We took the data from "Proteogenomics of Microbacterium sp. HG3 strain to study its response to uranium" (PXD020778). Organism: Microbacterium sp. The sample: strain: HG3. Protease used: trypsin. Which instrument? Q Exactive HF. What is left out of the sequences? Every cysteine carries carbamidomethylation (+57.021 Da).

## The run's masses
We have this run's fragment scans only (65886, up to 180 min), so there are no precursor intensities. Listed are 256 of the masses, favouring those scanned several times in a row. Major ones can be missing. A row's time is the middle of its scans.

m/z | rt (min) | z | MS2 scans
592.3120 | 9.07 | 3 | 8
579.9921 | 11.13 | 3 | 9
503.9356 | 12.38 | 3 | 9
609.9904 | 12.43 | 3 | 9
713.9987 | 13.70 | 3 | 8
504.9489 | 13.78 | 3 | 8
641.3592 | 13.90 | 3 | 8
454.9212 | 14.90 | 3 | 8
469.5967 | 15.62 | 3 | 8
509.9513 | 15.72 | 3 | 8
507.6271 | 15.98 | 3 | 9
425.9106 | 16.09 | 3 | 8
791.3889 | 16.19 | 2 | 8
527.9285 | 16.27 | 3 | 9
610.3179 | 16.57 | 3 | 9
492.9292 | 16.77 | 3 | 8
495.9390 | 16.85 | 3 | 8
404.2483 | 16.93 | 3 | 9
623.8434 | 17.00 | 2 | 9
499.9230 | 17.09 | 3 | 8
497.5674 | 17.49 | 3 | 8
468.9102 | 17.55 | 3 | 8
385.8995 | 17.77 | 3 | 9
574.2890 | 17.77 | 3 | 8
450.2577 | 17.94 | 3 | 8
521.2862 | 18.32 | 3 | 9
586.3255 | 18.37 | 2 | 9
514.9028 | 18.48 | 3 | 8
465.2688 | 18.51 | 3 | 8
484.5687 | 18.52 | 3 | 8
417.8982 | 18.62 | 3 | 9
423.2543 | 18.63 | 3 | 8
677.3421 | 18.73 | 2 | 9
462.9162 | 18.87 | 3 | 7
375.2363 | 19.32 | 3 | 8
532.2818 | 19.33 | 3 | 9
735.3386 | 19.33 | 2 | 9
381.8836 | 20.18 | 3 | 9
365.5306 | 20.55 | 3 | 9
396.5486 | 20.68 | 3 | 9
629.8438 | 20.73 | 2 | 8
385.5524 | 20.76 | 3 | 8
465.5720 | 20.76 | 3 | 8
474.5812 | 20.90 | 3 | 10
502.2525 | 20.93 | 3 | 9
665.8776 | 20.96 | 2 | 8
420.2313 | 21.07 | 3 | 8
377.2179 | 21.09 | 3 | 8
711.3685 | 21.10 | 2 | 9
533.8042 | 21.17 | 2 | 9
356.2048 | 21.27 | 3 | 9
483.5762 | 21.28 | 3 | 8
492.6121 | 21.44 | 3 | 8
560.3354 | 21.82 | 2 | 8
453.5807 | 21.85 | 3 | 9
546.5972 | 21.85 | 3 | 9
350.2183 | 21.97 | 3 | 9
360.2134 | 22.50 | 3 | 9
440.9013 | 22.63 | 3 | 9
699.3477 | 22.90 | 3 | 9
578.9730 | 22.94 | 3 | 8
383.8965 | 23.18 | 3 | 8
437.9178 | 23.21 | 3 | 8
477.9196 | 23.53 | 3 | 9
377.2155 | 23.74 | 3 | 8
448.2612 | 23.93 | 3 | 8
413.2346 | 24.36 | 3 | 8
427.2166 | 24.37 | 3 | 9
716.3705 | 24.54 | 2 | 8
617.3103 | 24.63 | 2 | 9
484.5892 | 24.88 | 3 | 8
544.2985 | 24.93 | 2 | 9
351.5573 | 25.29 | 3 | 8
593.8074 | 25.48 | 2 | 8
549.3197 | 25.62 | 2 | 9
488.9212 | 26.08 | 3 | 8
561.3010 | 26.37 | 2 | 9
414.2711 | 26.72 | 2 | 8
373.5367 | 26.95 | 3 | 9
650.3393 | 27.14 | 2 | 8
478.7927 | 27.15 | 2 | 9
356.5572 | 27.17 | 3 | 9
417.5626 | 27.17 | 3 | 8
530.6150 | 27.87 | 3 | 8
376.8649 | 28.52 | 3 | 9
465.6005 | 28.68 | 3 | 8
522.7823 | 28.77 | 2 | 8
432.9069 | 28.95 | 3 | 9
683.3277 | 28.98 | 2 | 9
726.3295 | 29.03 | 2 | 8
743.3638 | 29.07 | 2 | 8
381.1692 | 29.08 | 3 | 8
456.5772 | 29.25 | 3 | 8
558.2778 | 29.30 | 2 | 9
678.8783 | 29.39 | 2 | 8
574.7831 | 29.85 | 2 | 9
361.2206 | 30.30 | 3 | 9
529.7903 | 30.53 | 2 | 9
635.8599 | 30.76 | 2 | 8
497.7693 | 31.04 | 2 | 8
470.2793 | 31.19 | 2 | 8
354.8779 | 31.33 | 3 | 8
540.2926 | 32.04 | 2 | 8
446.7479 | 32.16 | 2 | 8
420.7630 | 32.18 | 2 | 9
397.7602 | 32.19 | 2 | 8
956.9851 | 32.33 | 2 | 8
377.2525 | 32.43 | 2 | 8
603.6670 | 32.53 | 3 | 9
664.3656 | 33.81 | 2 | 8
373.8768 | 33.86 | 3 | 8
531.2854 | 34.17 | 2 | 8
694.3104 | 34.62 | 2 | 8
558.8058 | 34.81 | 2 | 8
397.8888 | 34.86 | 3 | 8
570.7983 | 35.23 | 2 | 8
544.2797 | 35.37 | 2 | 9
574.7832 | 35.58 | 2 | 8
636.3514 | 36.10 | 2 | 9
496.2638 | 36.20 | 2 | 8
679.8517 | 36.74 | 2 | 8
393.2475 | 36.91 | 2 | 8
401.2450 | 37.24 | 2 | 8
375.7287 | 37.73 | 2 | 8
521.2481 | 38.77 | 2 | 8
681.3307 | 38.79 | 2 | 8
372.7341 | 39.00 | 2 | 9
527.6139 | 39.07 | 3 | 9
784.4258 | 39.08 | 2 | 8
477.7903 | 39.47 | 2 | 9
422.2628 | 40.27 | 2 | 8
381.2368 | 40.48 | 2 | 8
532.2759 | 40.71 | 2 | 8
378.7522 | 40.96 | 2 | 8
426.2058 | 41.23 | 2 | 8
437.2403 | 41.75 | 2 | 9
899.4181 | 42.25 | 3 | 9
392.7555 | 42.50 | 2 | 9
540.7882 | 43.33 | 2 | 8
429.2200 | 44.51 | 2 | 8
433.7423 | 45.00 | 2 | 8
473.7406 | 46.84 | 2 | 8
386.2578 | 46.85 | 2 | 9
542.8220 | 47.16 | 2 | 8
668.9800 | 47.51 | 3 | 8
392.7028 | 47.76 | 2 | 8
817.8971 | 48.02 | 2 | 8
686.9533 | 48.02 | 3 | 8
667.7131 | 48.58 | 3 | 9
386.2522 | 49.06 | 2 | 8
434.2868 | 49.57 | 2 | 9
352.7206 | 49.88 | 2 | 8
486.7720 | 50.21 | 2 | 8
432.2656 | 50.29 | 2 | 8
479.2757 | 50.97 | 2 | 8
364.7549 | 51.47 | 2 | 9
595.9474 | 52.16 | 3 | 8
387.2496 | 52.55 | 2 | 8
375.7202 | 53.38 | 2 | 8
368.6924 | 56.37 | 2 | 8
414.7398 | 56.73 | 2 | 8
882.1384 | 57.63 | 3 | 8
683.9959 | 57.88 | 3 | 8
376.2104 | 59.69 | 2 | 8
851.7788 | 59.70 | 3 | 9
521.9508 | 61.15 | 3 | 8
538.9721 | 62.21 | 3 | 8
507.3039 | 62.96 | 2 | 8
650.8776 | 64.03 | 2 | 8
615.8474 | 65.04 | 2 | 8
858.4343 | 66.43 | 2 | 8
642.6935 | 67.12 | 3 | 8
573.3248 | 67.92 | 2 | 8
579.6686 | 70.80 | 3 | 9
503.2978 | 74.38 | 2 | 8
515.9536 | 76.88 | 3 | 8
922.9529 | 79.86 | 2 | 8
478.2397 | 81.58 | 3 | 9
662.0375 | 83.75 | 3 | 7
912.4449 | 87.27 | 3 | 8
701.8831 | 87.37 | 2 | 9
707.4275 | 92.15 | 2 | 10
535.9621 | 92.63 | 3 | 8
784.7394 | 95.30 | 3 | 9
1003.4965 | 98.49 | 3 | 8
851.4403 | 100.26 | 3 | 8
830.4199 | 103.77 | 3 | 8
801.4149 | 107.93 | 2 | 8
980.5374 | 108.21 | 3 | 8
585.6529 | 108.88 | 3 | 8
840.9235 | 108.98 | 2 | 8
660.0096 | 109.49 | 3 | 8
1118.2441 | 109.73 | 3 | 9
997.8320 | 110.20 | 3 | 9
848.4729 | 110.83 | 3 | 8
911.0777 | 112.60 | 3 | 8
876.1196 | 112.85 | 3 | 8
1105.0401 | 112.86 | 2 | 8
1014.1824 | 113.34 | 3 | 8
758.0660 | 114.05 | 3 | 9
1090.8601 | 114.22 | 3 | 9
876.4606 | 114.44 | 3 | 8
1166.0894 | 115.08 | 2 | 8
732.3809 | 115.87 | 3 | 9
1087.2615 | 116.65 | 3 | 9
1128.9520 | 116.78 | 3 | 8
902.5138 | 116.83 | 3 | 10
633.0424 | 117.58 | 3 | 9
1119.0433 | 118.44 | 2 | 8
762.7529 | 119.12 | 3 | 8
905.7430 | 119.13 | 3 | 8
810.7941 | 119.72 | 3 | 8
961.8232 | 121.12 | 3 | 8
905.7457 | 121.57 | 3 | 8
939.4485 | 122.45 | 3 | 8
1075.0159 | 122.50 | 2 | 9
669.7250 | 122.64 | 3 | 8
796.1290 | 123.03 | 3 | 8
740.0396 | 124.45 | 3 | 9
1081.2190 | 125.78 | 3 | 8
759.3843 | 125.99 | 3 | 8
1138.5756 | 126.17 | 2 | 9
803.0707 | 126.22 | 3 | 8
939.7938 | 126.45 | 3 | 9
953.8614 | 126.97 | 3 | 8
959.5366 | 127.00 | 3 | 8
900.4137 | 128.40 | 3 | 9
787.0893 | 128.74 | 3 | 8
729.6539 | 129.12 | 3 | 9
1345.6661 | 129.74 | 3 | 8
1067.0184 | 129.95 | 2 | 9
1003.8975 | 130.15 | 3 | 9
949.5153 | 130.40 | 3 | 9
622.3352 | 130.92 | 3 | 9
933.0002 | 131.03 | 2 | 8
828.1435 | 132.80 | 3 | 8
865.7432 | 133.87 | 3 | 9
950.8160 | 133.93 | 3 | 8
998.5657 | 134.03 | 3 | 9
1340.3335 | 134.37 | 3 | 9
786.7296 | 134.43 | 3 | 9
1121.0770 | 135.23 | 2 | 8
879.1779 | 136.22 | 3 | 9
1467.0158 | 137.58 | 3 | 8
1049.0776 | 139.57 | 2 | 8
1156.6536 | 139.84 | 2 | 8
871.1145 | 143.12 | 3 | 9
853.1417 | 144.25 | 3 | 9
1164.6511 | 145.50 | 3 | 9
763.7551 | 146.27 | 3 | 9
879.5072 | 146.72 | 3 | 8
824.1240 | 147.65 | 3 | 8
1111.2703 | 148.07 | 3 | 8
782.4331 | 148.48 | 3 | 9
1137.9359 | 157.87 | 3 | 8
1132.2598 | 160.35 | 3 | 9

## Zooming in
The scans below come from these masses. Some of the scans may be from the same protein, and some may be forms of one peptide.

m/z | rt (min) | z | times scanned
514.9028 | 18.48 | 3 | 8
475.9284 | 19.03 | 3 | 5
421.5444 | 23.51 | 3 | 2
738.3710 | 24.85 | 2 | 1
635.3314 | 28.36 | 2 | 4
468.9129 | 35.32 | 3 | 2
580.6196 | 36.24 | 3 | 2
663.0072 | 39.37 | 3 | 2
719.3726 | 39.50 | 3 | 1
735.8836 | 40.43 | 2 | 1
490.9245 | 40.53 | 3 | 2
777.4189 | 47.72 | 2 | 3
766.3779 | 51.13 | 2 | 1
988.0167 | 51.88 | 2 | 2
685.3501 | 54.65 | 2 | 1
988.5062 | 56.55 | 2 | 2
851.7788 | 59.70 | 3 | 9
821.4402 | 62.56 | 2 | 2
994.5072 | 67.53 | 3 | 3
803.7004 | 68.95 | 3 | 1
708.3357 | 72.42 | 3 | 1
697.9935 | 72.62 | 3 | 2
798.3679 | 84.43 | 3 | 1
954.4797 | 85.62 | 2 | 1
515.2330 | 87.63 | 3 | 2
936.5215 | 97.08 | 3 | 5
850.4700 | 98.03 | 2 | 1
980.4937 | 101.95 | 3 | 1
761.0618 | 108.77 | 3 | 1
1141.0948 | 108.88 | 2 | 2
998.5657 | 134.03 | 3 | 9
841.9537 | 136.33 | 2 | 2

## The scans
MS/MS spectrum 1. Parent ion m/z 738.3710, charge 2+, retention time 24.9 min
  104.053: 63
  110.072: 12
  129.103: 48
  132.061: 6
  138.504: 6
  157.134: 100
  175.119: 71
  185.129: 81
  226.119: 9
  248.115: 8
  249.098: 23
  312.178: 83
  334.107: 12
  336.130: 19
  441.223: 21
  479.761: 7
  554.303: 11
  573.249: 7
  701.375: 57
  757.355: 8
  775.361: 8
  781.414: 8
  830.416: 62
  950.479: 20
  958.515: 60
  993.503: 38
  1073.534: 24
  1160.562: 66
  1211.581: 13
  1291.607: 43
Top candidate: ALMSDKEFIEHR
ID confidence: 99%
Not ruled out: -
Source protein: Cytochrome bc1 complex Rieske iron-sulfur subunit (F6W70_10195, A0AAD3X840, Microbacterium maritypicum)
Fragment ions: imm M at 104.05; imm H at 110.07; a2 at 157.13; y1 at 175.12; b2 at 185.13; y2 at 312.18; int. MSD at 334.11; y3 at 441.22; y7(2+) at 479.76; y4 at 554.30; y5 at 701.38; b7-H2O at 757.36; b7 at 775.36; y6 at 830.42; y7 at 958.52; y8 at 1073.53; y9 at 1160.56; y10 at 1291.61

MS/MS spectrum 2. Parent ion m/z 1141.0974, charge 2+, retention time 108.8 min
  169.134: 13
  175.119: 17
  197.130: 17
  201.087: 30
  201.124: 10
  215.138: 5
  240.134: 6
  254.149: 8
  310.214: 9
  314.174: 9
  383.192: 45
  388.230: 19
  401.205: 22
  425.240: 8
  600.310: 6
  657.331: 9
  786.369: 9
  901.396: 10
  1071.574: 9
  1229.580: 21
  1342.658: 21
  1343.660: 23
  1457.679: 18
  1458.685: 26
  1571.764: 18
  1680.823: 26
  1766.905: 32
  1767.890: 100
Top candidate: AELSLPVLDLSQLDEGPDAAAR as its M+1 isotope
ID confidence: 99%
Not ruled out: -
Source protein: 2-oxobutyrate oxidase (MLI01_13400, A0A4Y4B3Q4, Microbacterium maritypicum)
Fragment ions: int. PV-CO at 169.13; y1 at 175.12; int. PV at 197.13; b2 at 201.09; int. LS at 201.12; int. LPV at 310.21; b3 at 314.17; b4-H2O at 383.19; y4 at 388.23; b4 at 401.21; int. PVLD at 425.24; y6 at 600.31; y7 at 657.33; y8 at 786.37; y9 at 901.40; y12 at 1229.58; y13 at 1342.66; y13 13C at 1343.66; y14 at 1457.68; y14 13C at 1458.69; y17 at 1766.91

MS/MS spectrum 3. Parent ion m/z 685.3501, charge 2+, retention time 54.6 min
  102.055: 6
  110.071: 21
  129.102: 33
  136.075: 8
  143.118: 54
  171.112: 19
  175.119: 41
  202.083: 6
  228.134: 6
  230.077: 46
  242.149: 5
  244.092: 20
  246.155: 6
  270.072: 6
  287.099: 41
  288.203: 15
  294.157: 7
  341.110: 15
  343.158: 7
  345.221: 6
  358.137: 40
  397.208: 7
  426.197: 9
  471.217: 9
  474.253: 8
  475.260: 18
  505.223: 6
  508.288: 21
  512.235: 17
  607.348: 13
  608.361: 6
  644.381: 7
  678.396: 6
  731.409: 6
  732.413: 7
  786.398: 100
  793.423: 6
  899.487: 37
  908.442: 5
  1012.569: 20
Top candidate: NDGALLPLADDQK
ID confidence: 99%
Not ruled out: -
Fragment ions: y1-H2O at 129.10; a2 at 202.08; b2 at 230.08; int. GAL at 242.15; int. DQ at 244.09; b3-NH3 at 270.07; b3 at 287.10; b4-NH3 at 341.11; b4 at 358.14; int. PLAD at 397.21; b5 at 471.22; y4 at 505.22; int. PLADD at 512.24; y7 at 786.40; y8 at 899.49; y9 at 1012.57

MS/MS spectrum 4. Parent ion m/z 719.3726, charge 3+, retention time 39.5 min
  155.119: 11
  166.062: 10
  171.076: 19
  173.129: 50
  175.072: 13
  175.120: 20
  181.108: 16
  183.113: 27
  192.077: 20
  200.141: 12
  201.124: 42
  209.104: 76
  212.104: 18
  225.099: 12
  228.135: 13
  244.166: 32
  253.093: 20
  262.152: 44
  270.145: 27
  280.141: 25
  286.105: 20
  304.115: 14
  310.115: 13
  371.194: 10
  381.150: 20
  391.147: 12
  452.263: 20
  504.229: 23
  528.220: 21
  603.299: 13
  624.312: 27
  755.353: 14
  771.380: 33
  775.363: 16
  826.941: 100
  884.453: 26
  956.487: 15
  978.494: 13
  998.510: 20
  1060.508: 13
Top candidate: LSSTDPNLQNIPVRTEESR
ID confidence: 90%
Not ruled out: -
Source protein: DNA polymerase I (polA, A0A4Y4B5C0, Microbacterium maritypicum)
Fragment ions: a2 at 173.13; int. SS at 175.07; y1 at 175.12; b2-H2O at 183.11; int. NL-CO at 200.14; b2 at 201.12; int. PN at 212.10; int. NL at 228.14; y2 at 262.15; b3-H2O at 270.15; int. STD-H2O at 286.11; int. STD at 304.12; b4-H2O at 371.19; int. SSTD at 391.15; b5 at 504.23; y14(2+) at 826.94; y15(2+) at 884.45; y17(2+) at 978.49

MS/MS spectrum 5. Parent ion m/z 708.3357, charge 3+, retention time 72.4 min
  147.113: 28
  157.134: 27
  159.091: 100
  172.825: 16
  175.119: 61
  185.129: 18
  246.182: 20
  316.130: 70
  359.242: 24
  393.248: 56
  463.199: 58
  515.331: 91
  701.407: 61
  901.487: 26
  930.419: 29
Top candidate: GPGGRGEFGDYEAEWGVLAR
ID confidence: 90%
Not ruled out: -
Fragment ions: int. LA-CO at 157.13; imm W at 159.09; y1 at 175.12; int. LA at 185.13; int. EW at 316.13; y3 at 359.24; y5 at 515.33; y6 at 701.41; y8 at 901.49; b10 at 930.42

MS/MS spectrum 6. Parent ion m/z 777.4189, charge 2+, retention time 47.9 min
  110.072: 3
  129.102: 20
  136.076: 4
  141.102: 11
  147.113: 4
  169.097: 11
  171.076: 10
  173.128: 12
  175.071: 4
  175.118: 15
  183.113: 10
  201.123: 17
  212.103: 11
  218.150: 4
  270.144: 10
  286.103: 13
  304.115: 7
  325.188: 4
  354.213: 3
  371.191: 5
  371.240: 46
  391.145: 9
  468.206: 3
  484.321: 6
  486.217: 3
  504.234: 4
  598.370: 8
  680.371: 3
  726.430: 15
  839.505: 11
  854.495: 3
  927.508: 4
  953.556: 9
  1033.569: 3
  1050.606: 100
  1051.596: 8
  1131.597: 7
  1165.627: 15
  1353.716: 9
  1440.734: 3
Relative to scan 4, the neutral mass is about 602.27 Da lighter. Recurring here: scan 4's b2, b5 and y1.
Top candidate: LSSTDPNLQNIPVR
ID confidence: 99%
Not ruled out: -
Source protein: DNA polymerase I (polA, A0A4Y4B5C0, Microbacterium maritypicum)
Fragment ions: a2 at 173.13; int. SS at 175.07; y1 at 175.12; b2-H2O at 183.11; b2 at 201.12; int. PN at 212.10; b3-H2O at 270.14; int. STD-H2O at 286.10; int. STD at 304.12; int. PNL at 325.19; y3-NH3 at 354.21; b4-H2O at 371.19; y3 at 371.24; int. SSTD at 391.15; y4 at 484.32; b5-H2O at 486.22; b5 at 504.23; y5 at 598.37; int. PNLQNI at 680.37; y6 at 726.43; y7 at 839.51; y8 at 953.56; y9-NH3 at 1033.57; y9 at 1050.61; y10 at 1165.63; y12 at 1353.72; y13 at 1440.73

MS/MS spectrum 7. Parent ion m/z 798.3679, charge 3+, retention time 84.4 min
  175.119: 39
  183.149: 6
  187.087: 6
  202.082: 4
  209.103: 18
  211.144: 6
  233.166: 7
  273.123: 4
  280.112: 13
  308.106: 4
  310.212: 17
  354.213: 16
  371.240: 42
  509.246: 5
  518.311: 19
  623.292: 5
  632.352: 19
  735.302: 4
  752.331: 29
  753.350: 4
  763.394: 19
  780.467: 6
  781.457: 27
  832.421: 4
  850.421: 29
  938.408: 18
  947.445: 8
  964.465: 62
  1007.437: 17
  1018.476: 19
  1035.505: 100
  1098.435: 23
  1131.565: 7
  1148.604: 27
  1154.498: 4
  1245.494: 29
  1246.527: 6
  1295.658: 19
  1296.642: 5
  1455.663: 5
Top candidate: AHTQANEWCFIANSMNFPVR
ID confidence: 99%
Not ruled out: -
Source protein: OsmC family protein (PWF71_09955, A0AAJ5SG67, Microbacterium maritypicum)
Fragment ions: y1 at 175.12; int. NS at 202.08; b2 at 209.10; int. CF-CO at 280.11; int. CF at 308.11; y3-NH3 at 354.21; y3 at 371.24; b5 at 509.25; y4 at 518.31; b6 at 623.29; y5 at 632.35; b7-NH3 at 735.30; b7 at 752.33; y6 at 763.39; y7-H2O at 832.42; y7 at 850.42; b8 at 938.41; y8-NH3 at 947.45; y8 at 964.47; y9-NH3 at 1018.48; y9 at 1035.51; b9 at 1098.44; y10-NH3 at 1131.57; y10 at 1148.60; b10 at 1245.49; y11 at 1295.66; y12 at 1455.66

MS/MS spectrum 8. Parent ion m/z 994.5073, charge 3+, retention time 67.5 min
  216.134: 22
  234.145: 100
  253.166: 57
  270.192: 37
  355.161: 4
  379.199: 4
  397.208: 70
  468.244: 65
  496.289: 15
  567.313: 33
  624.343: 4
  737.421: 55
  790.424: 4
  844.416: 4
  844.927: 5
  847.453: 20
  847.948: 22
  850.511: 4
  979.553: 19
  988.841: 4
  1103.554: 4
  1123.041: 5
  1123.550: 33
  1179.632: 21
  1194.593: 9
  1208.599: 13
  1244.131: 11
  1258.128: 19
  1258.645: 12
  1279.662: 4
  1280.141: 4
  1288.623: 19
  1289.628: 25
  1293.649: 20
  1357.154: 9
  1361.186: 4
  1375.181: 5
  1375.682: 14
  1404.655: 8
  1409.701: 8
Top candidate: LRPEQLIEAEDRKDWSYDGIVAYSK
ID confidence: 99%
Not ruled out: -
Source protein: Cytochrome bc1 complex Rieske iron-sulfur subunit (F6W70_10195, A0AAD3X840, Microbacterium maritypicum)
Fragment ions: y2-H2O at 216.13; y2 at 234.15; b2-NH3 at 253.17; b2 at 270.19; int. PEQ at 355.16; y3-H2O at 379.20; y3 at 397.21; y4 at 468.24; b4 at 496.29; y5 at 567.31; b5 at 624.34; b6 at 737.42; y14(2+) at 844.42; b14(2+) at 847.45; b14(2+) 13C at 847.95; b7 at 850.51; b8 at 979.55; prec-NH3(3+) at 988.84; b18(2+) at 1123.04; b10 at 1179.63; y11 at 1288.62; y11 13C at 1289.63; b24-NH3(2+) at 1409.70

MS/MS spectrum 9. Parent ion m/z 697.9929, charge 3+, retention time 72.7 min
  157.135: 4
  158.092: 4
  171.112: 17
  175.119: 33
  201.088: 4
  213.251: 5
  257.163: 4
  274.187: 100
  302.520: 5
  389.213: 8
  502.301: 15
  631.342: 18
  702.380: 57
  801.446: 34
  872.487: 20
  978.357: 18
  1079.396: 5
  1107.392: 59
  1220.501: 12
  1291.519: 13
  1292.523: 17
Top candidate: AGGFHYDDDELAVAELDVR
ID confidence: 99%
Not ruled out: -
Fragment ions: a3 at 158.09; int. AV at 171.11; y1 at 175.12; int. AE at 201.09; y2-NH3 at 257.16; y2 at 274.19; y3 at 389.21; y4 at 502.30; y5 at 631.34; y6 at 702.38; y7 at 801.45; y8 at 872.49; b9 at 978.36; b10 at 1107.39; b11 at 1220.50; b12 at 1291.52; b12 13C at 1292.52

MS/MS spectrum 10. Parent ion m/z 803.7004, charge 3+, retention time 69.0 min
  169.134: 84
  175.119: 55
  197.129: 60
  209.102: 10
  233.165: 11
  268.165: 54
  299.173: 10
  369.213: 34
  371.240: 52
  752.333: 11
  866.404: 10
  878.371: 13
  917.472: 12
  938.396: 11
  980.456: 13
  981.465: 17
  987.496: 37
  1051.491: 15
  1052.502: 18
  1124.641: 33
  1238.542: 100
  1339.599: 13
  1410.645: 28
Relative to scan 7, the neutral mass is about 16.00 Da heavier. Shared peaks include scan 7's b2, b7, b8, y1 and y3. Moved by the same mass: scan 7's y7 to 866.40, y8 to 980.46, y9 to 1051.49.
Top candidate: AHTQANEWCFIANSM(ox)NFPVR
ID confidence: 90%
Not ruled out: -
Source protein: OsmC family protein (PWF71_09955, A0AAJ5SG67, Microbacterium maritypicum)
Fragment ions: y1 at 175.12; b2 at 209.10; y3 at 371.24; b7 at 752.33; y7 at 866.40; b8 at 938.40; y8 at 980.46; y8 13C at 981.47; y9-CH4SO at 987.50; y9 at 1051.49; y9 13C at 1052.50

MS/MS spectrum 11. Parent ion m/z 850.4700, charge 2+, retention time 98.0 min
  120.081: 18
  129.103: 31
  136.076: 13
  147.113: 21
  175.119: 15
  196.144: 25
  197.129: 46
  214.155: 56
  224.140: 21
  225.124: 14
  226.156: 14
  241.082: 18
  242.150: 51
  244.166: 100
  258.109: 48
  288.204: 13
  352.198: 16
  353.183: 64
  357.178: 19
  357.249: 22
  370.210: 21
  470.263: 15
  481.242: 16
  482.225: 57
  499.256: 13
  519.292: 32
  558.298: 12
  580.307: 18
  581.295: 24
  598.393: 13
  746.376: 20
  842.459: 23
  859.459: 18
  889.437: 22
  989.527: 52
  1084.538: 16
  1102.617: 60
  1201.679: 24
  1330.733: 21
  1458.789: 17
Top candidate: QLQEVLFEDLQLPK
ID confidence: 85%
Not ruled out: QLQEVLFDELQLPK [10%]
More than one sequence is compatible with the scan.
Source protein: DNA polymerase I (polA, A0A4Y4B5C0, Microbacterium maritypicum)
Fragment ions, taking the likeliest candidate: imm F at 120.08; y1-H2O at 129.10; y1 at 147.11; a2 at 214.16; b2-H2O at 224.14; b2-NH3 at 225.12; y2-H2O at 226.16; b2 at 242.15; y2 at 244.17; int. QE at 258.11; b3-H2O at 352.20; b3-NH3 at 353.18; int. QEV at 357.18; y3 at 357.25; b3 at 370.21; int. LQEV at 470.26; b4-H2O at 481.24; b4-NH3 at 482.23; b4 at 499.26; b5-H2O at 580.31; b5-NH3 at 581.30; y5 at 598.39; y7 at 842.46; y8 at 989.53; b9-H2O at 1084.54; y9 at 1102.62; y10 at 1201.68; y11 at 1330.73; y12 at 1458.79

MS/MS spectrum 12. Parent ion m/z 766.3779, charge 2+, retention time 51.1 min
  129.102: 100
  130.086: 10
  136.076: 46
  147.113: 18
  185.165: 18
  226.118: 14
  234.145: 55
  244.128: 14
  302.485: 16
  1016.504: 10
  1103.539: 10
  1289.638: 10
Top candidate: KDWSYDGIVAYSK
ID confidence: 90%
Not ruled out: -
Source protein: Cytochrome bc1 complex Rieske iron-sulfur subunit (F6W70_10195, A0AAD3X840, Microbacterium maritypicum)
Fragment ions: y1-H2O at 129.10; y1-NH3 at 130.09; imm Y at 136.08; y1 at 147.11; b2-H2O at 226.12; y2 at 234.15; b2 at 244.13

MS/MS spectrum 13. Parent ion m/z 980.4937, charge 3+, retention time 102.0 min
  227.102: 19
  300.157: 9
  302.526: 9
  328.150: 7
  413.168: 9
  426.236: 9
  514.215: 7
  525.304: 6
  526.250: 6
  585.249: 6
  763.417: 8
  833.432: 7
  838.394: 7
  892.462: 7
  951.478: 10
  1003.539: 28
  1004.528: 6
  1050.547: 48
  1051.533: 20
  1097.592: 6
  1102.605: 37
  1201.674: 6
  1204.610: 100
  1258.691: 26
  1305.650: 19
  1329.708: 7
Top candidate: LPEADPSQLVPETEGATPSQEAWFALR
ID confidence: 90%
Not ruled out: -
Source protein: DNA polymerase I (polA, A0A4Y4B5C0, Microbacterium maritypicum)
Fragment ions: int. PE at 227.10; int. PET at 328.15; int. PEAD at 413.17; int. PSQL at 426.24; int. PETEG at 514.22; int. PSQLV at 525.30; b5 at 526.25; int. PETEGA at 585.25; b8 at 838.39; y7 at 892.46; b9 at 951.48; b10 at 1050.55; y19(2+) at 1051.53; y10 at 1204.61; y11 at 1305.65

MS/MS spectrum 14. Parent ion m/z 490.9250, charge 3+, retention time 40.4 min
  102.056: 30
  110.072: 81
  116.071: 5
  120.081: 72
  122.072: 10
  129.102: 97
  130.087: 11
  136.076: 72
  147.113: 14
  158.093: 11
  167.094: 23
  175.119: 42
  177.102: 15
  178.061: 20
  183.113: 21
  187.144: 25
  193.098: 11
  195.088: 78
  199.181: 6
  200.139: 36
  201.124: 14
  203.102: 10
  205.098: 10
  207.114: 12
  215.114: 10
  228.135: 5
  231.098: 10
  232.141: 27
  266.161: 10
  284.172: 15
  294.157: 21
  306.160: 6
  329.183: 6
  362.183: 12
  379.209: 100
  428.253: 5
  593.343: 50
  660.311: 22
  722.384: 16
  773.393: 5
Top candidate: AKEVGYTETIFGR
ID confidence: 99%
Not ruled out: -
Source protein: DNA polymerase I (polA, A0A4Y4B5C0, Microbacterium maritypicum)
Fragment ions: imm E at 102.06; imm F at 120.08; imm Y at 136.08; y1-NH3 at 158.09; y1 at 175.12; int. FG-CO at 177.10; b2-NH3 at 183.11; b2 at 200.14; int. TE-CO at 203.10; int. FG at 205.10; y2-NH3 at 215.11; int. TE at 231.10; y2 at 232.14; b3 at 329.18; y3-NH3 at 362.18; y3 at 379.21; b4 at 428.25; y5 at 593.34; y6 at 722.38

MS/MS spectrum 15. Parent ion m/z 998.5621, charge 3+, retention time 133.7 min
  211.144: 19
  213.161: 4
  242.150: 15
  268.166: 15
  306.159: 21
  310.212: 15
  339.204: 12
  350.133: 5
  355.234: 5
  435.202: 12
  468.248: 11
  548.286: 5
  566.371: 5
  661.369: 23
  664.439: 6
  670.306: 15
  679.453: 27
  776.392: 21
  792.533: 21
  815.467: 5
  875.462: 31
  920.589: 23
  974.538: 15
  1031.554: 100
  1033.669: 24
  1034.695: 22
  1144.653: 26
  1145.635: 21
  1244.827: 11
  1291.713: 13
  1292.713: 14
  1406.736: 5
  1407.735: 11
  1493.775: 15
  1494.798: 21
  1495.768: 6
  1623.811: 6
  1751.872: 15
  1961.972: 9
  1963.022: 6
Top candidate: LGAKPLVIQLPIGAESDFIGVVDLIEMR
ID confidence: 99%
Not ruled out: -
Fragment ions: int. PL at 211.14; int. LV at 213.16; b3 at 242.15; int. PIG at 268.17; y2 at 306.16; int. PLV at 310.21; int. QLP at 339.20; int. SDF at 350.13; int. IQL at 355.23; y3 at 435.20; int. PIGAE at 468.25; y4 at 548.29; y5 at 661.37; int. PLVIQL at 664.44; b7 at 679.45; y6 at 776.39; b8 at 792.53; y7 at 875.46; b9 at 920.59; y8 at 974.54; y9 at 1031.55; b10 at 1033.67; y10 at 1144.65; y11 at 1291.71; y11 13C at 1292.71; y12 at 1406.74; y13 at 1493.78

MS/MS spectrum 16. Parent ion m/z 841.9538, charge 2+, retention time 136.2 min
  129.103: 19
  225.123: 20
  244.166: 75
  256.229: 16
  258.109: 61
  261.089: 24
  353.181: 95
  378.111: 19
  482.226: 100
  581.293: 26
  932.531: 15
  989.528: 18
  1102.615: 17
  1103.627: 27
Against scan 11, this peptide measures about 17.03 Da lighter. Recurring here: that scan's y2, y8 and y9. Shifted by that mass: that scan's b2 to 225.12, b3 to 353.18, b4 to 482.23.
Top candidate: (pyro)-QLQEVLFEDLQLPK
ID confidence: 90%
Not ruled out: -
Source protein: DNA polymerase I (polA, A0A4Y4B5C0, Microbacterium maritypicum)
Fragment ions: y1-H2O at 129.10; b2 at 225.12; y2 at 244.17; int. QE at 258.11; b3 at 353.18; b4 at 482.23; b5 at 581.29; y8 at 989.53; y9 at 1102.62

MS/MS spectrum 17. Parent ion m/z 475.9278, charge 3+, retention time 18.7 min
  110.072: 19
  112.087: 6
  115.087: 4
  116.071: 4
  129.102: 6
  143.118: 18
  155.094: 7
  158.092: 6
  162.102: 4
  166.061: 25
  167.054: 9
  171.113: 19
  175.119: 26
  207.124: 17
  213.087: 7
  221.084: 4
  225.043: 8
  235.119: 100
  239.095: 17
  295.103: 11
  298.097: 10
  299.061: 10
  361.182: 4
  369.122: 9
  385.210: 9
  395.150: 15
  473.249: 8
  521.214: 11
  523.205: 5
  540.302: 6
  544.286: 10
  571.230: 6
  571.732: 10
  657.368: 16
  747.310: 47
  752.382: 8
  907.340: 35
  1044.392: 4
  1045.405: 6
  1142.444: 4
Top candidate: RRPFPDLASPNR
ID confidence: 90%
Not ruled out: -
Source protein: DNA polymerase I (polA, A0A4Y4B5C0, Microbacterium maritypicum)
Fragment ions: imm R-NH3 at 112.09; y1-NH3 at 158.09; y1 at 175.12; b6(2+) at 385.21; y4 at 473.25; b4-NH3 at 540.30; y5 at 544.29; y6 at 657.37; b6-NH3 at 752.38
Probably co-isolated: IGIPHCPECGER/3 at m/z 475.55, with b2 at 171.11; y3 at 361.18; y4 at 521.21; y6 at 747.31; y7 at 907.34

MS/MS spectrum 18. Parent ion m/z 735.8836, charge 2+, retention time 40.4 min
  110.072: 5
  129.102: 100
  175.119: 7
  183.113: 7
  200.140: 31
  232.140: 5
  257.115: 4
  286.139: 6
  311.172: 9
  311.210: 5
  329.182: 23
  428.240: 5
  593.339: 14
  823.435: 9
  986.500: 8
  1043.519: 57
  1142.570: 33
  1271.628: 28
The same neutral mass as scan 14, in a different charge state and at about the same time. The peaks in common include scan 14's b2, b3, y1, y2 and y5.
Top candidate: AKEVGYTETIFGR
ID confidence: 99%
Not ruled out: -
Source protein: DNA polymerase I (polA, A0A4Y4B5C0, Microbacterium maritypicum)
Fragment ions: y1 at 175.12; b2-NH3 at 183.11; b2 at 200.14; y2 at 232.14; int. EVG at 286.14; b3-H2O at 311.17; b3 at 329.18; y5 at 593.34; y7 at 823.44; y8 at 986.50; y9 at 1043.52; y11 at 1271.63

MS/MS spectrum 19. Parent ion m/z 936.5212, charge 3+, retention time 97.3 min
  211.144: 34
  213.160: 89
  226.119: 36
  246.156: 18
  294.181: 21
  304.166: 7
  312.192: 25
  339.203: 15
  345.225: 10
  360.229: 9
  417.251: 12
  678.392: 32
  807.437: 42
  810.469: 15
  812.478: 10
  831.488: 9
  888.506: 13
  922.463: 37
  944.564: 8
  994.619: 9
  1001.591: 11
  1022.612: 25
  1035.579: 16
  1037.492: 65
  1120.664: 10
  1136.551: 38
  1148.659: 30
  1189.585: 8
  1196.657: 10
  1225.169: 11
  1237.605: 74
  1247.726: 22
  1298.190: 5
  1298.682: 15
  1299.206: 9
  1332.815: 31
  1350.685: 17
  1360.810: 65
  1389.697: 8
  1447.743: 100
Top candidate: VIFGPAARPLPQLPITVDDEGYLVAR
ID confidence: 99%
Not ruled out: -
Source protein: a variant or close relative of Cytochrome bc1 complex Rieske iron-sulfur subunit (F6W70_10195, A0AAD3X840, Microbacterium maritypicum)
Fragment ions: int. PL at 211.14; b2 at 213.16; int. PQ at 226.12; y2 at 246.16; int. PIT-H2O at 294.18; int. PIT at 312.19; int. LPQ at 339.20; y3 at 345.23; b3 at 360.23; b4 at 417.25; y6 at 678.39; y7 at 807.44; b8 at 812.48; y8 at 922.46; a10 at 994.62; b10 at 1022.61; y9 at 1037.49; y10 at 1136.55; y11 at 1237.61; b12 at 1247.73; y24(2+) at 1298.19; a13 at 1332.82; y12 at 1350.69; b13 at 1360.81; y13 at 1447.74

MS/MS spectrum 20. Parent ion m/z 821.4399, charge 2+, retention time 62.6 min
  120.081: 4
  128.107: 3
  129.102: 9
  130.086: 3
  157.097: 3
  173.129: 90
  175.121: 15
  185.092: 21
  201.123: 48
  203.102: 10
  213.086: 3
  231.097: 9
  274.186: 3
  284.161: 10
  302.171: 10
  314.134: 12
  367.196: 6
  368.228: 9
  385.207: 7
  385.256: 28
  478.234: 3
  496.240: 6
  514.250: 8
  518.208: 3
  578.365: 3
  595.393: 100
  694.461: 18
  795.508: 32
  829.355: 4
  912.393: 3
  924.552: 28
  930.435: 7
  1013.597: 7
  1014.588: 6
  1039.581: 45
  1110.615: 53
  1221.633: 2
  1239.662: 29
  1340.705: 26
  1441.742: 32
Top candidate: TVTTEADETVPLPLR
ID confidence: 99%
Not ruled out: -
Fragment ions: a2 at 173.13; y1 at 175.12; int. TT-H2O at 185.09; b2 at 201.12; int. TT at 203.10; int. TE-H2O at 213.09; int. TE at 231.10; b3-H2O at 284.16; b3 at 302.17; y3-NH3 at 368.23; b4-H2O at 385.21; y3 at 385.26; b5-H2O at 514.25; y5-NH3 at 578.37; y5 at 595.39; y6 at 694.46; y7 at 795.51; b8-H2O at 829.36; y8 at 924.55; y9 at 1039.58; y10 at 1110.62; y11 at 1239.66; y12 at 1340.71; y13 at 1441.74

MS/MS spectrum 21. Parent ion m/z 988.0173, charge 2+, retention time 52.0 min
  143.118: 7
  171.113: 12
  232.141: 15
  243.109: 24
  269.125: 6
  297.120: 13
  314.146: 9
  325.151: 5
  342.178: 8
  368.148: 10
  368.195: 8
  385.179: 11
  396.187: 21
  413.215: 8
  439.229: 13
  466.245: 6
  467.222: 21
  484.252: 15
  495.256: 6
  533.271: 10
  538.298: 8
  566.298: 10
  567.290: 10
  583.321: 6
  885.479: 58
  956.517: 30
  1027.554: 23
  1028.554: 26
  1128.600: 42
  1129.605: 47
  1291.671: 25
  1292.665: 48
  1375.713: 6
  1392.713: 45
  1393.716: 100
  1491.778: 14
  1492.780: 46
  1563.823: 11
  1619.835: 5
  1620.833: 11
Top candidate: VAANGAVTYTAAPAALTAEGR
ID confidence: 99%
Not ruled out: -
Fragment ions: a2 at 143.12; b2 at 171.11; y2 at 232.14; int. ANG at 243.11; int. AANG at 314.15; int. NGAV at 342.18; b5-NH3 at 396.19; b5 at 413.22; b6-H2O at 466.25; b6-NH3 at 467.22; b6 at 484.25; y5 at 533.27; b7-NH3 at 566.30; b7 at 583.32; y9 at 885.48; y10 at 956.52; y11 at 1027.55; y11 13C at 1028.55; y12 at 1128.60; y12 13C at 1129.61; y13 at 1291.67; y14 at 1392.71; y15 at 1491.78; y17 at 1619.84

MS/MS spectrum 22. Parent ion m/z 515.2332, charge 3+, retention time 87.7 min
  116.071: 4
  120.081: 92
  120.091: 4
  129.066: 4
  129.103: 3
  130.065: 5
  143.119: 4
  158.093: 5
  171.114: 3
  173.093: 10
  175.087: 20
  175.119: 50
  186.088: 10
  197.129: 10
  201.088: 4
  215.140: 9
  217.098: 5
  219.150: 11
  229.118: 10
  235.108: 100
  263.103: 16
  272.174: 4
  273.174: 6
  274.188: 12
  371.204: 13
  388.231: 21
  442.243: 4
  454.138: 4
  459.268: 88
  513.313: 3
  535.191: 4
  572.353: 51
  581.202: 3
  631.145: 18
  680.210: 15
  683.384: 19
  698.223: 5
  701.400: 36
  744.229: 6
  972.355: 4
Top candidate: unknown

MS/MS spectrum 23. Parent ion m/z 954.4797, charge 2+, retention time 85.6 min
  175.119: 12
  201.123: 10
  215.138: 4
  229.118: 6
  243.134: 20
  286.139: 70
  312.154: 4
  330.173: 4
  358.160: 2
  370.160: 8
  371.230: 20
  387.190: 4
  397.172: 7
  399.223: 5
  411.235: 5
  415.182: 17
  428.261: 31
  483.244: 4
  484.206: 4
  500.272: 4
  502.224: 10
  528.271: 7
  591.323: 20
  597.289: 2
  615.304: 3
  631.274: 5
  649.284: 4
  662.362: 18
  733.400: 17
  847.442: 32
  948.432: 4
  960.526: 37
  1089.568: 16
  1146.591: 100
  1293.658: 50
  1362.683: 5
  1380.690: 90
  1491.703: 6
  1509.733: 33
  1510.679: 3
Top candidate: IGDLESFGELNAAYGPVR
ID confidence: 99%
Not ruled out: -
Fragment ions: y1 at 175.12; int. DL-CO at 201.12; int. LE-CO at 215.14; int. DL at 229.12; int. LE at 243.13; b3 at 286.14; int. DLE at 358.16; a4 at 371.23; b4 at 399.22; y4-NH3 at 411.24; int. GDLE at 415.18; y4 at 428.26; a5 at 500.27; b5 at 528.27; y5 at 591.32; b6-H2O at 597.29; b6 at 615.30; y6 at 662.36; y7 at 733.40; y8 at 847.44; b9 at 948.43; y9 at 960.53; y10 at 1089.57; y11 at 1146.59; y12 at 1293.66; y13-H2O at 1362.68; y13 at 1380.69; y14 at 1509.73

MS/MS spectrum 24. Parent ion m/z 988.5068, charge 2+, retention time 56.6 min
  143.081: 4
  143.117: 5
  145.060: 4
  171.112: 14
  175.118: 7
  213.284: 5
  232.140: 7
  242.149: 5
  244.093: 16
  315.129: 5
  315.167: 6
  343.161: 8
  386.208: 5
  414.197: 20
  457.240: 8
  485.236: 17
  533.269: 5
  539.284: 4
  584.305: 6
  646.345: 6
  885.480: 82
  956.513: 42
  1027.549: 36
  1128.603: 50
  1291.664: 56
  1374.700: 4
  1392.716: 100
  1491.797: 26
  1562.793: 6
Relative to scan 21, this peptide measures about 0.98 Da heavier. Recurring here: that scan's y5, y9, y10, y11, y12, y13, y14 and y15. Moved by the same mass: that scan's b5 to 414.20, b6 to 485.24, b7 to 584.31.
Top candidate: VAAN(deam)GAVTYTAAPAALTAEGR
ID confidence: 95%
Not ruled out: -
Fragment ions: int. AA at 143.08; a2 at 143.12; b2 at 171.11; y1 at 175.12; y2 at 232.14; b3 at 242.15; int. AN(deam)G at 244.09; int. AAN(deam)G at 315.13; int. N(deam)GAV at 343.16; b5 at 414.20; a6 at 457.24; b6 at 485.24; y5 at 533.27; b7 at 584.31; y6 at 646.35; y9 at 885.48; y10 at 956.51; y11 at 1027.55; y12 at 1128.60; y13 at 1291.66; y14-H2O at 1374.70; y14 at 1392.72; y15 at 1491.80; y16 at 1562.79

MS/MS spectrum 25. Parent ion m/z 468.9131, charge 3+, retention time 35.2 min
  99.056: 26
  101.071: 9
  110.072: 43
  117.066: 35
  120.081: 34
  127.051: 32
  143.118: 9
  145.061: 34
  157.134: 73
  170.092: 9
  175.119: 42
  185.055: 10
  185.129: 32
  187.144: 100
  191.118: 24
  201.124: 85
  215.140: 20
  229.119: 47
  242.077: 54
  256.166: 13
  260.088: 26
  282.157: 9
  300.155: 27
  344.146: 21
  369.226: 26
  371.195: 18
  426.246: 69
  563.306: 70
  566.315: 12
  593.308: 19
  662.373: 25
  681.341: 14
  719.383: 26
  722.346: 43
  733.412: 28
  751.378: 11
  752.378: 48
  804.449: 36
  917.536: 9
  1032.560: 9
Top candidate: GSDLDLAAVHGPPR
ID confidence: 99%
Not ruled out: -
Fragment ions: imm H at 110.07; a2 at 117.07; b2-H2O at 127.05; b2 at 145.06; int. LA-CO at 157.13; y1 at 175.12; int. LA at 185.13; int. DL-CO at 201.12; int. DL at 229.12; b3-H2O at 242.08; int. LAA at 256.17; b3 at 260.09; y5(2+) at 282.16; int. DLA at 300.16; int. DLD at 344.15; y3 at 369.23; int. DLAA at 371.20; y4 at 426.25; y5 at 563.31; y6 at 662.37; y7 at 733.41; y8 at 804.45; y9 at 917.54; y10 at 1032.56

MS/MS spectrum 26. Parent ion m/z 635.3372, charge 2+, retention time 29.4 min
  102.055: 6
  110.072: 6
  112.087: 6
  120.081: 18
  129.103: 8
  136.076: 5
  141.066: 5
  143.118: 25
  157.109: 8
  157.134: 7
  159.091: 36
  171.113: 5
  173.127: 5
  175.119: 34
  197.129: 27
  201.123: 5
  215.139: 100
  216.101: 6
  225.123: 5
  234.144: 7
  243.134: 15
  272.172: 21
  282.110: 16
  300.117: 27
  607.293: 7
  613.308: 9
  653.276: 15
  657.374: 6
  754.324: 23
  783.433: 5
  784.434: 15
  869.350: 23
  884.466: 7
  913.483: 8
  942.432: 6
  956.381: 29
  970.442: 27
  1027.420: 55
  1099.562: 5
Top candidate: RPFPDLASPNR
ID confidence: 90%
Not ruled out: -
Source protein: DNA polymerase I (polA, A0A4Y4B5C0, Microbacterium maritypicum)
Fragment ions: imm R-NH3 at 112.09; imm F at 120.08; y1-H2O at 157.11; y1 at 175.12; b5 at 613.31; y6 at 657.37; b8 at 884.47
Probably co-isolated: EIASDTSEMMR/2 at m/z 635.28, with b2 at 243.13; y5 at 653.28; y6 at 754.32; y7 at 869.35; y8 at 956.38; y9 at 1027.42

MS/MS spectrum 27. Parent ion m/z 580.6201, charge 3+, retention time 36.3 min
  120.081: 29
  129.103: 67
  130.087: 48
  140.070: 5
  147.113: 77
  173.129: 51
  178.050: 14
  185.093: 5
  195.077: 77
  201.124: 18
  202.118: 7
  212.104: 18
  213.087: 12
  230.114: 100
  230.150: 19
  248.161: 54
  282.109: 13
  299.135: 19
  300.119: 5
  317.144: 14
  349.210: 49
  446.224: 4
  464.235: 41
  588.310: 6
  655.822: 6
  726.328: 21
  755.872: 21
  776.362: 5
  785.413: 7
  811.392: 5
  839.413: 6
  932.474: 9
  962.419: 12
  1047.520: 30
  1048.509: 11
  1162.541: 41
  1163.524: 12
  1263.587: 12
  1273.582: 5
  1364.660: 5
Top candidate: TQSIADREIFDDTTK
ID confidence: 99%
Not ruled out: -
Fragment ions: imm F at 120.08; y1-H2O at 129.10; y1-NH3 at 130.09; y1 at 147.11; int. SI-CO at 173.13; int. SI at 201.12; a2 at 202.12; b2-H2O at 212.10; b2-NH3 at 213.09; b2 at 230.11; y2-H2O at 230.15; y2 at 248.16; b3-H2O at 299.14; b3-NH3 at 300.12; b3 at 317.14; y3 at 349.21; y4-H2O at 446.22; y4 at 464.24; y11(2+) at 655.82; y6 at 726.33; y13(2+) at 755.87; y14-NH3(2+) at 811.39; y7 at 839.41

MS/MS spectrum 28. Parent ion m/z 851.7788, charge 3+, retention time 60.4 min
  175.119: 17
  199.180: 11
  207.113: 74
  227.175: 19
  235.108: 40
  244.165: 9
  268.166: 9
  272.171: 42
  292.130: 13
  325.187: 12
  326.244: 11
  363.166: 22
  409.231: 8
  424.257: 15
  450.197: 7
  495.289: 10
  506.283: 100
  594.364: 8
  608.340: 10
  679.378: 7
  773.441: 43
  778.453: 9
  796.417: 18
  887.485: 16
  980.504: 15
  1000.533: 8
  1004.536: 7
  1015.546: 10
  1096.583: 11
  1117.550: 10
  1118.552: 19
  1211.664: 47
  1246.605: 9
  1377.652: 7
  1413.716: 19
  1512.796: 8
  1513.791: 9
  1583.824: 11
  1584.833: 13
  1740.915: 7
Top candidate: AYQPSPGLGVAVSDPVQNPGLPPHR
ID confidence: 99%
Not ruled out: -
Source protein: Cytochrome bc1 complex Rieske iron-sulfur subunit (F6W70_10195, A0AAD3X840, Microbacterium maritypicum)
Fragment ions: y1 at 175.12; a2 at 207.11; b2 at 235.11; int. PGL at 268.17; int. YQ at 292.13; int. PVQ at 325.19; b3 at 363.17; y3 at 409.23; int. PGLGV at 424.26; int. PGLGVA at 495.29; y4 at 506.28; y7 at 773.44; y8 at 887.49; y9 at 1015.55; y11 at 1211.66; y13 at 1413.72; y14 at 1512.80; y14 13C at 1513.79; y15 at 1583.82; y15 13C at 1584.83

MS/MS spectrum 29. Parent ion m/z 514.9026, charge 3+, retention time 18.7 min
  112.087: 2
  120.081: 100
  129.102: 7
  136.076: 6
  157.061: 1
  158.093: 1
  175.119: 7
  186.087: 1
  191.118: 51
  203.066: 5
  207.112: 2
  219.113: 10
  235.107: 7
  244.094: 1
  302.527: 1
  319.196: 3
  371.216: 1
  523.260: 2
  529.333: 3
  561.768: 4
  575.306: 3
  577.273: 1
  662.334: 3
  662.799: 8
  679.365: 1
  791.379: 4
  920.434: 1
Top candidate: AFSDANEESGFGRR
ID confidence: 90%
Not ruled out: -
Source protein: Cytochrome bc1 complex Rieske iron-sulfur subunit (F6W70_10195, A0AAD3X840, Microbacterium maritypicum)
Fragment ions: imm R-NH3 at 112.09; imm F at 120.08; y1-NH3 at 158.09; y1 at 175.12; int. AN at 186.09; a2 at 191.12; int. SD at 203.07; int. FS-CO at 207.11; b2 at 219.11; int. FS at 235.11; int. NE at 244.09; y3-NH3 at 371.22; y10(2+) at 561.77; y5-NH3 at 575.31; y6-NH3 at 662.33; y12(2+) at 662.80; y6 at 679.37; y7-NH3 at 791.38

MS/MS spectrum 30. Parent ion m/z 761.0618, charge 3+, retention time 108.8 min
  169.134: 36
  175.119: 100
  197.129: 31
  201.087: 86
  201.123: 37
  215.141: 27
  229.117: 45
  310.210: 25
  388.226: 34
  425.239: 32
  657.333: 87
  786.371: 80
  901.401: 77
Top candidate: AELSLPVLDLSQLDEGPDAAAR as its M+1 isotope
ID confidence: 85%
Not ruled out: -
Source protein: 2-oxobutyrate oxidase (MLI01_13400, A0A4Y4B3Q4, Microbacterium maritypicum)
Fragment ions: int. PV-CO at 169.13; y1 at 175.12; int. PV at 197.13; b2 at 201.09; int. LS at 201.12; int. LD at 229.12; int. LPV at 310.21; y4 at 388.23; int. PVLD at 425.24; y7 at 657.33; y8 at 786.37; y9 at 901.40

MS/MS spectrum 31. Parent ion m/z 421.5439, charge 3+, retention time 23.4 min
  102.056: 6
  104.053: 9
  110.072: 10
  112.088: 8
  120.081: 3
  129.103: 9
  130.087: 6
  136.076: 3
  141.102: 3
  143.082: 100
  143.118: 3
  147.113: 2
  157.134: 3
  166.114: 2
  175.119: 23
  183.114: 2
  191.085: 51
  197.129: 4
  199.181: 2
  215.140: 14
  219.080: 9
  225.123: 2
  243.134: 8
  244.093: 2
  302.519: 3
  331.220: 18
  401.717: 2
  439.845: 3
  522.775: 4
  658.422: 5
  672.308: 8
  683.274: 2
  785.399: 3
Top candidate: SMELLNEDRR
ID confidence: 90%
Not ruled out: -
Fragment ions: imm E at 102.06; imm M at 104.05; imm R-NH3 at 112.09; y2(2+) at 166.11; y1 at 175.12; a2 at 191.09; b2 at 219.08; y2 at 331.22; y6(2+) at 401.72; y8(2+) at 522.78; y5-NH3 at 672.31

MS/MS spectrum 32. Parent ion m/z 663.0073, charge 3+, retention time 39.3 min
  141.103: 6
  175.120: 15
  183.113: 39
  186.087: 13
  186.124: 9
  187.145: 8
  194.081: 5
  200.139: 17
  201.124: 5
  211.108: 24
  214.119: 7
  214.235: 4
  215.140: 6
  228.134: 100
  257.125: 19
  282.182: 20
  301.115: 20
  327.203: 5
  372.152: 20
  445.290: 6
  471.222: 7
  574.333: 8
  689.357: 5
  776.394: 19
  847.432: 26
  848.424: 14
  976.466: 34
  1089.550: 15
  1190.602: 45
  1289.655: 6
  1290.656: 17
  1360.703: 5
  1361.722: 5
Top candidate: LNVDGQAVTLEASDEKAAR
ID confidence: 99%
Not ruled out: -
Fragment ions: y1 at 175.12; int. VT-H2O at 183.11; int. GQ at 186.09; int. NV-CO at 186.12; int. TL-CO at 187.15; a2 at 200.14; int. VT at 201.12; b2-NH3 at 211.11; int. NV at 214.12; int. TL at 215.14; b2 at 228.13; int. GQA at 257.13; int. DGQ at 301.12; b3 at 327.20; int. DGQA at 372.15; y4 at 445.29; y5 at 574.33; y6 at 689.36; y7 at 776.39; y8 at 847.43; y9 at 976.47; y10 at 1089.55; y11 at 1190.60; y12 at 1289.66; y13 at 1360.70

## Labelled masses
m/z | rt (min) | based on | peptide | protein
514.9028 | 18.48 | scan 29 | AFSDANEESGFGRR | Cytochrome bc1 complex Rieske iron-sulfur subunit (A0AAD3X840)
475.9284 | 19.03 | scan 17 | RRPFPDLASPNR | polA
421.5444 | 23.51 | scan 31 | SMELLNEDRR | -
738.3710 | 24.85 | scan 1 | ALMSDKEFIEHR | Cytochrome bc1 complex Rieske iron-sulfur subunit (A0AAD3X840)
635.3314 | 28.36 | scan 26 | RPFPDLASPNR | polA
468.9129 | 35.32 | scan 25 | GSDLDLAAVHGPPR | -
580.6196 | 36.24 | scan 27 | TQSIADREIFDDTTK | -
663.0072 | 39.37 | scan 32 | LNVDGQAVTLEASDEKAAR | -
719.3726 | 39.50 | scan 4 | LSSTDPNLQNIPVRTEESR | polA
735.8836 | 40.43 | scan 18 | AKEVGYTETIFGR | polA
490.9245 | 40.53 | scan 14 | AKEVGYTETIFGR | polA
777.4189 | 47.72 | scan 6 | LSSTDPNLQNIPVR | polA
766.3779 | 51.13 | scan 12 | KDWSYDGIVAYSK | Cytochrome bc1 complex Rieske iron-sulfur subunit (A0AAD3X840)
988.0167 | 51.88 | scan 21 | VAANGAVTYTAAPAALTAEGR | -
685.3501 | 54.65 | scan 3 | NDGALLPLADDQK | -
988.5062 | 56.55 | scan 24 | VAAN(deam)GAVTYTAAPAALTAEGR | -
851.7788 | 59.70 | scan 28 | AYQPSPGLGVAVSDPVQNPGLPPHR | Cytochrome bc1 complex Rieske iron-sulfur subunit (A0AAD3X840)
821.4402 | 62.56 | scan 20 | TVTTEADETVPLPLR | -
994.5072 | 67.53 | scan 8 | LRPEQLIEAEDRKDWSYDGIVAYSK | Cytochrome bc1 complex Rieske iron-sulfur subunit (A0AAD3X840)
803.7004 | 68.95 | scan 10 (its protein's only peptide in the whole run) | AHTQANEWCFIANSM(ox)NFPVR | OsmC family protein (A0AAJ5SG67) (rests on one peptide)
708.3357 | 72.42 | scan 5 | GPGGRGEFGDYEAEWGVLAR | -
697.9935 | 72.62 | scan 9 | AGGFHYDDDELAVAELDVR | -
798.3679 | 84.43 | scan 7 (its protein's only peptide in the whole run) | AHTQANEWCFIANSMNFPVR | OsmC family protein (A0AAJ5SG67) (rests on one peptide)
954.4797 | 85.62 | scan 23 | IGDLESFGELNAAYGPVR | -
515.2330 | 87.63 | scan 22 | not assigned | -
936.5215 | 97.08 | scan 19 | VIFGPAARPLPQLPITVDDEGYLVAR | a variant or close relative of Cytochrome bc1 complex Rieske iron-sulfur subunit (A0AAD3X840)
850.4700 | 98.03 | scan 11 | QLQEVLFEDLQLPK | polA
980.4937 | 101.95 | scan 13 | LPEADPSQLVPETEGATPSQEAWFALR | polA
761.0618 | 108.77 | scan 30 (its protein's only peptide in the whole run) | AELSLPVLDLSQLDEGPDAAAR as its M+1 isotope | 2-oxobutyrate oxidase (A0A4Y4B3Q4) (rests on one peptide)
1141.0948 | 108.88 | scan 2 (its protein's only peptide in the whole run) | AELSLPVLDLSQLDEGPDAAAR as its M+1 isotope | 2-oxobutyrate oxidase (A0A4Y4B3Q4) (rests on one peptide)
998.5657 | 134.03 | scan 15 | LGAKPLVIQLPIGAESDFIGVVDLIEMR | -
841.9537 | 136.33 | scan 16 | (pyro)-QLQEVLFEDLQLPK | polA

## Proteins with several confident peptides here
- Scans 1, 8, 12, 19, 28 and 29: 6 peptides of Cytochrome bc1 complex Rieske iron-sulfur subunit (F6W70_10195, A0AAD3X840, Microbacterium maritypicum) or of its close relatives.
- Scans 4, 6, 11, 13, 14, 16, 17, 18 and 26: 7 peptides of DNA polymerase I (polA, A0A4Y4B5C0, Microbacterium maritypicum). These scans cover residues 431-457, 533-546, 616-634 and 757-781 of its 877 residues.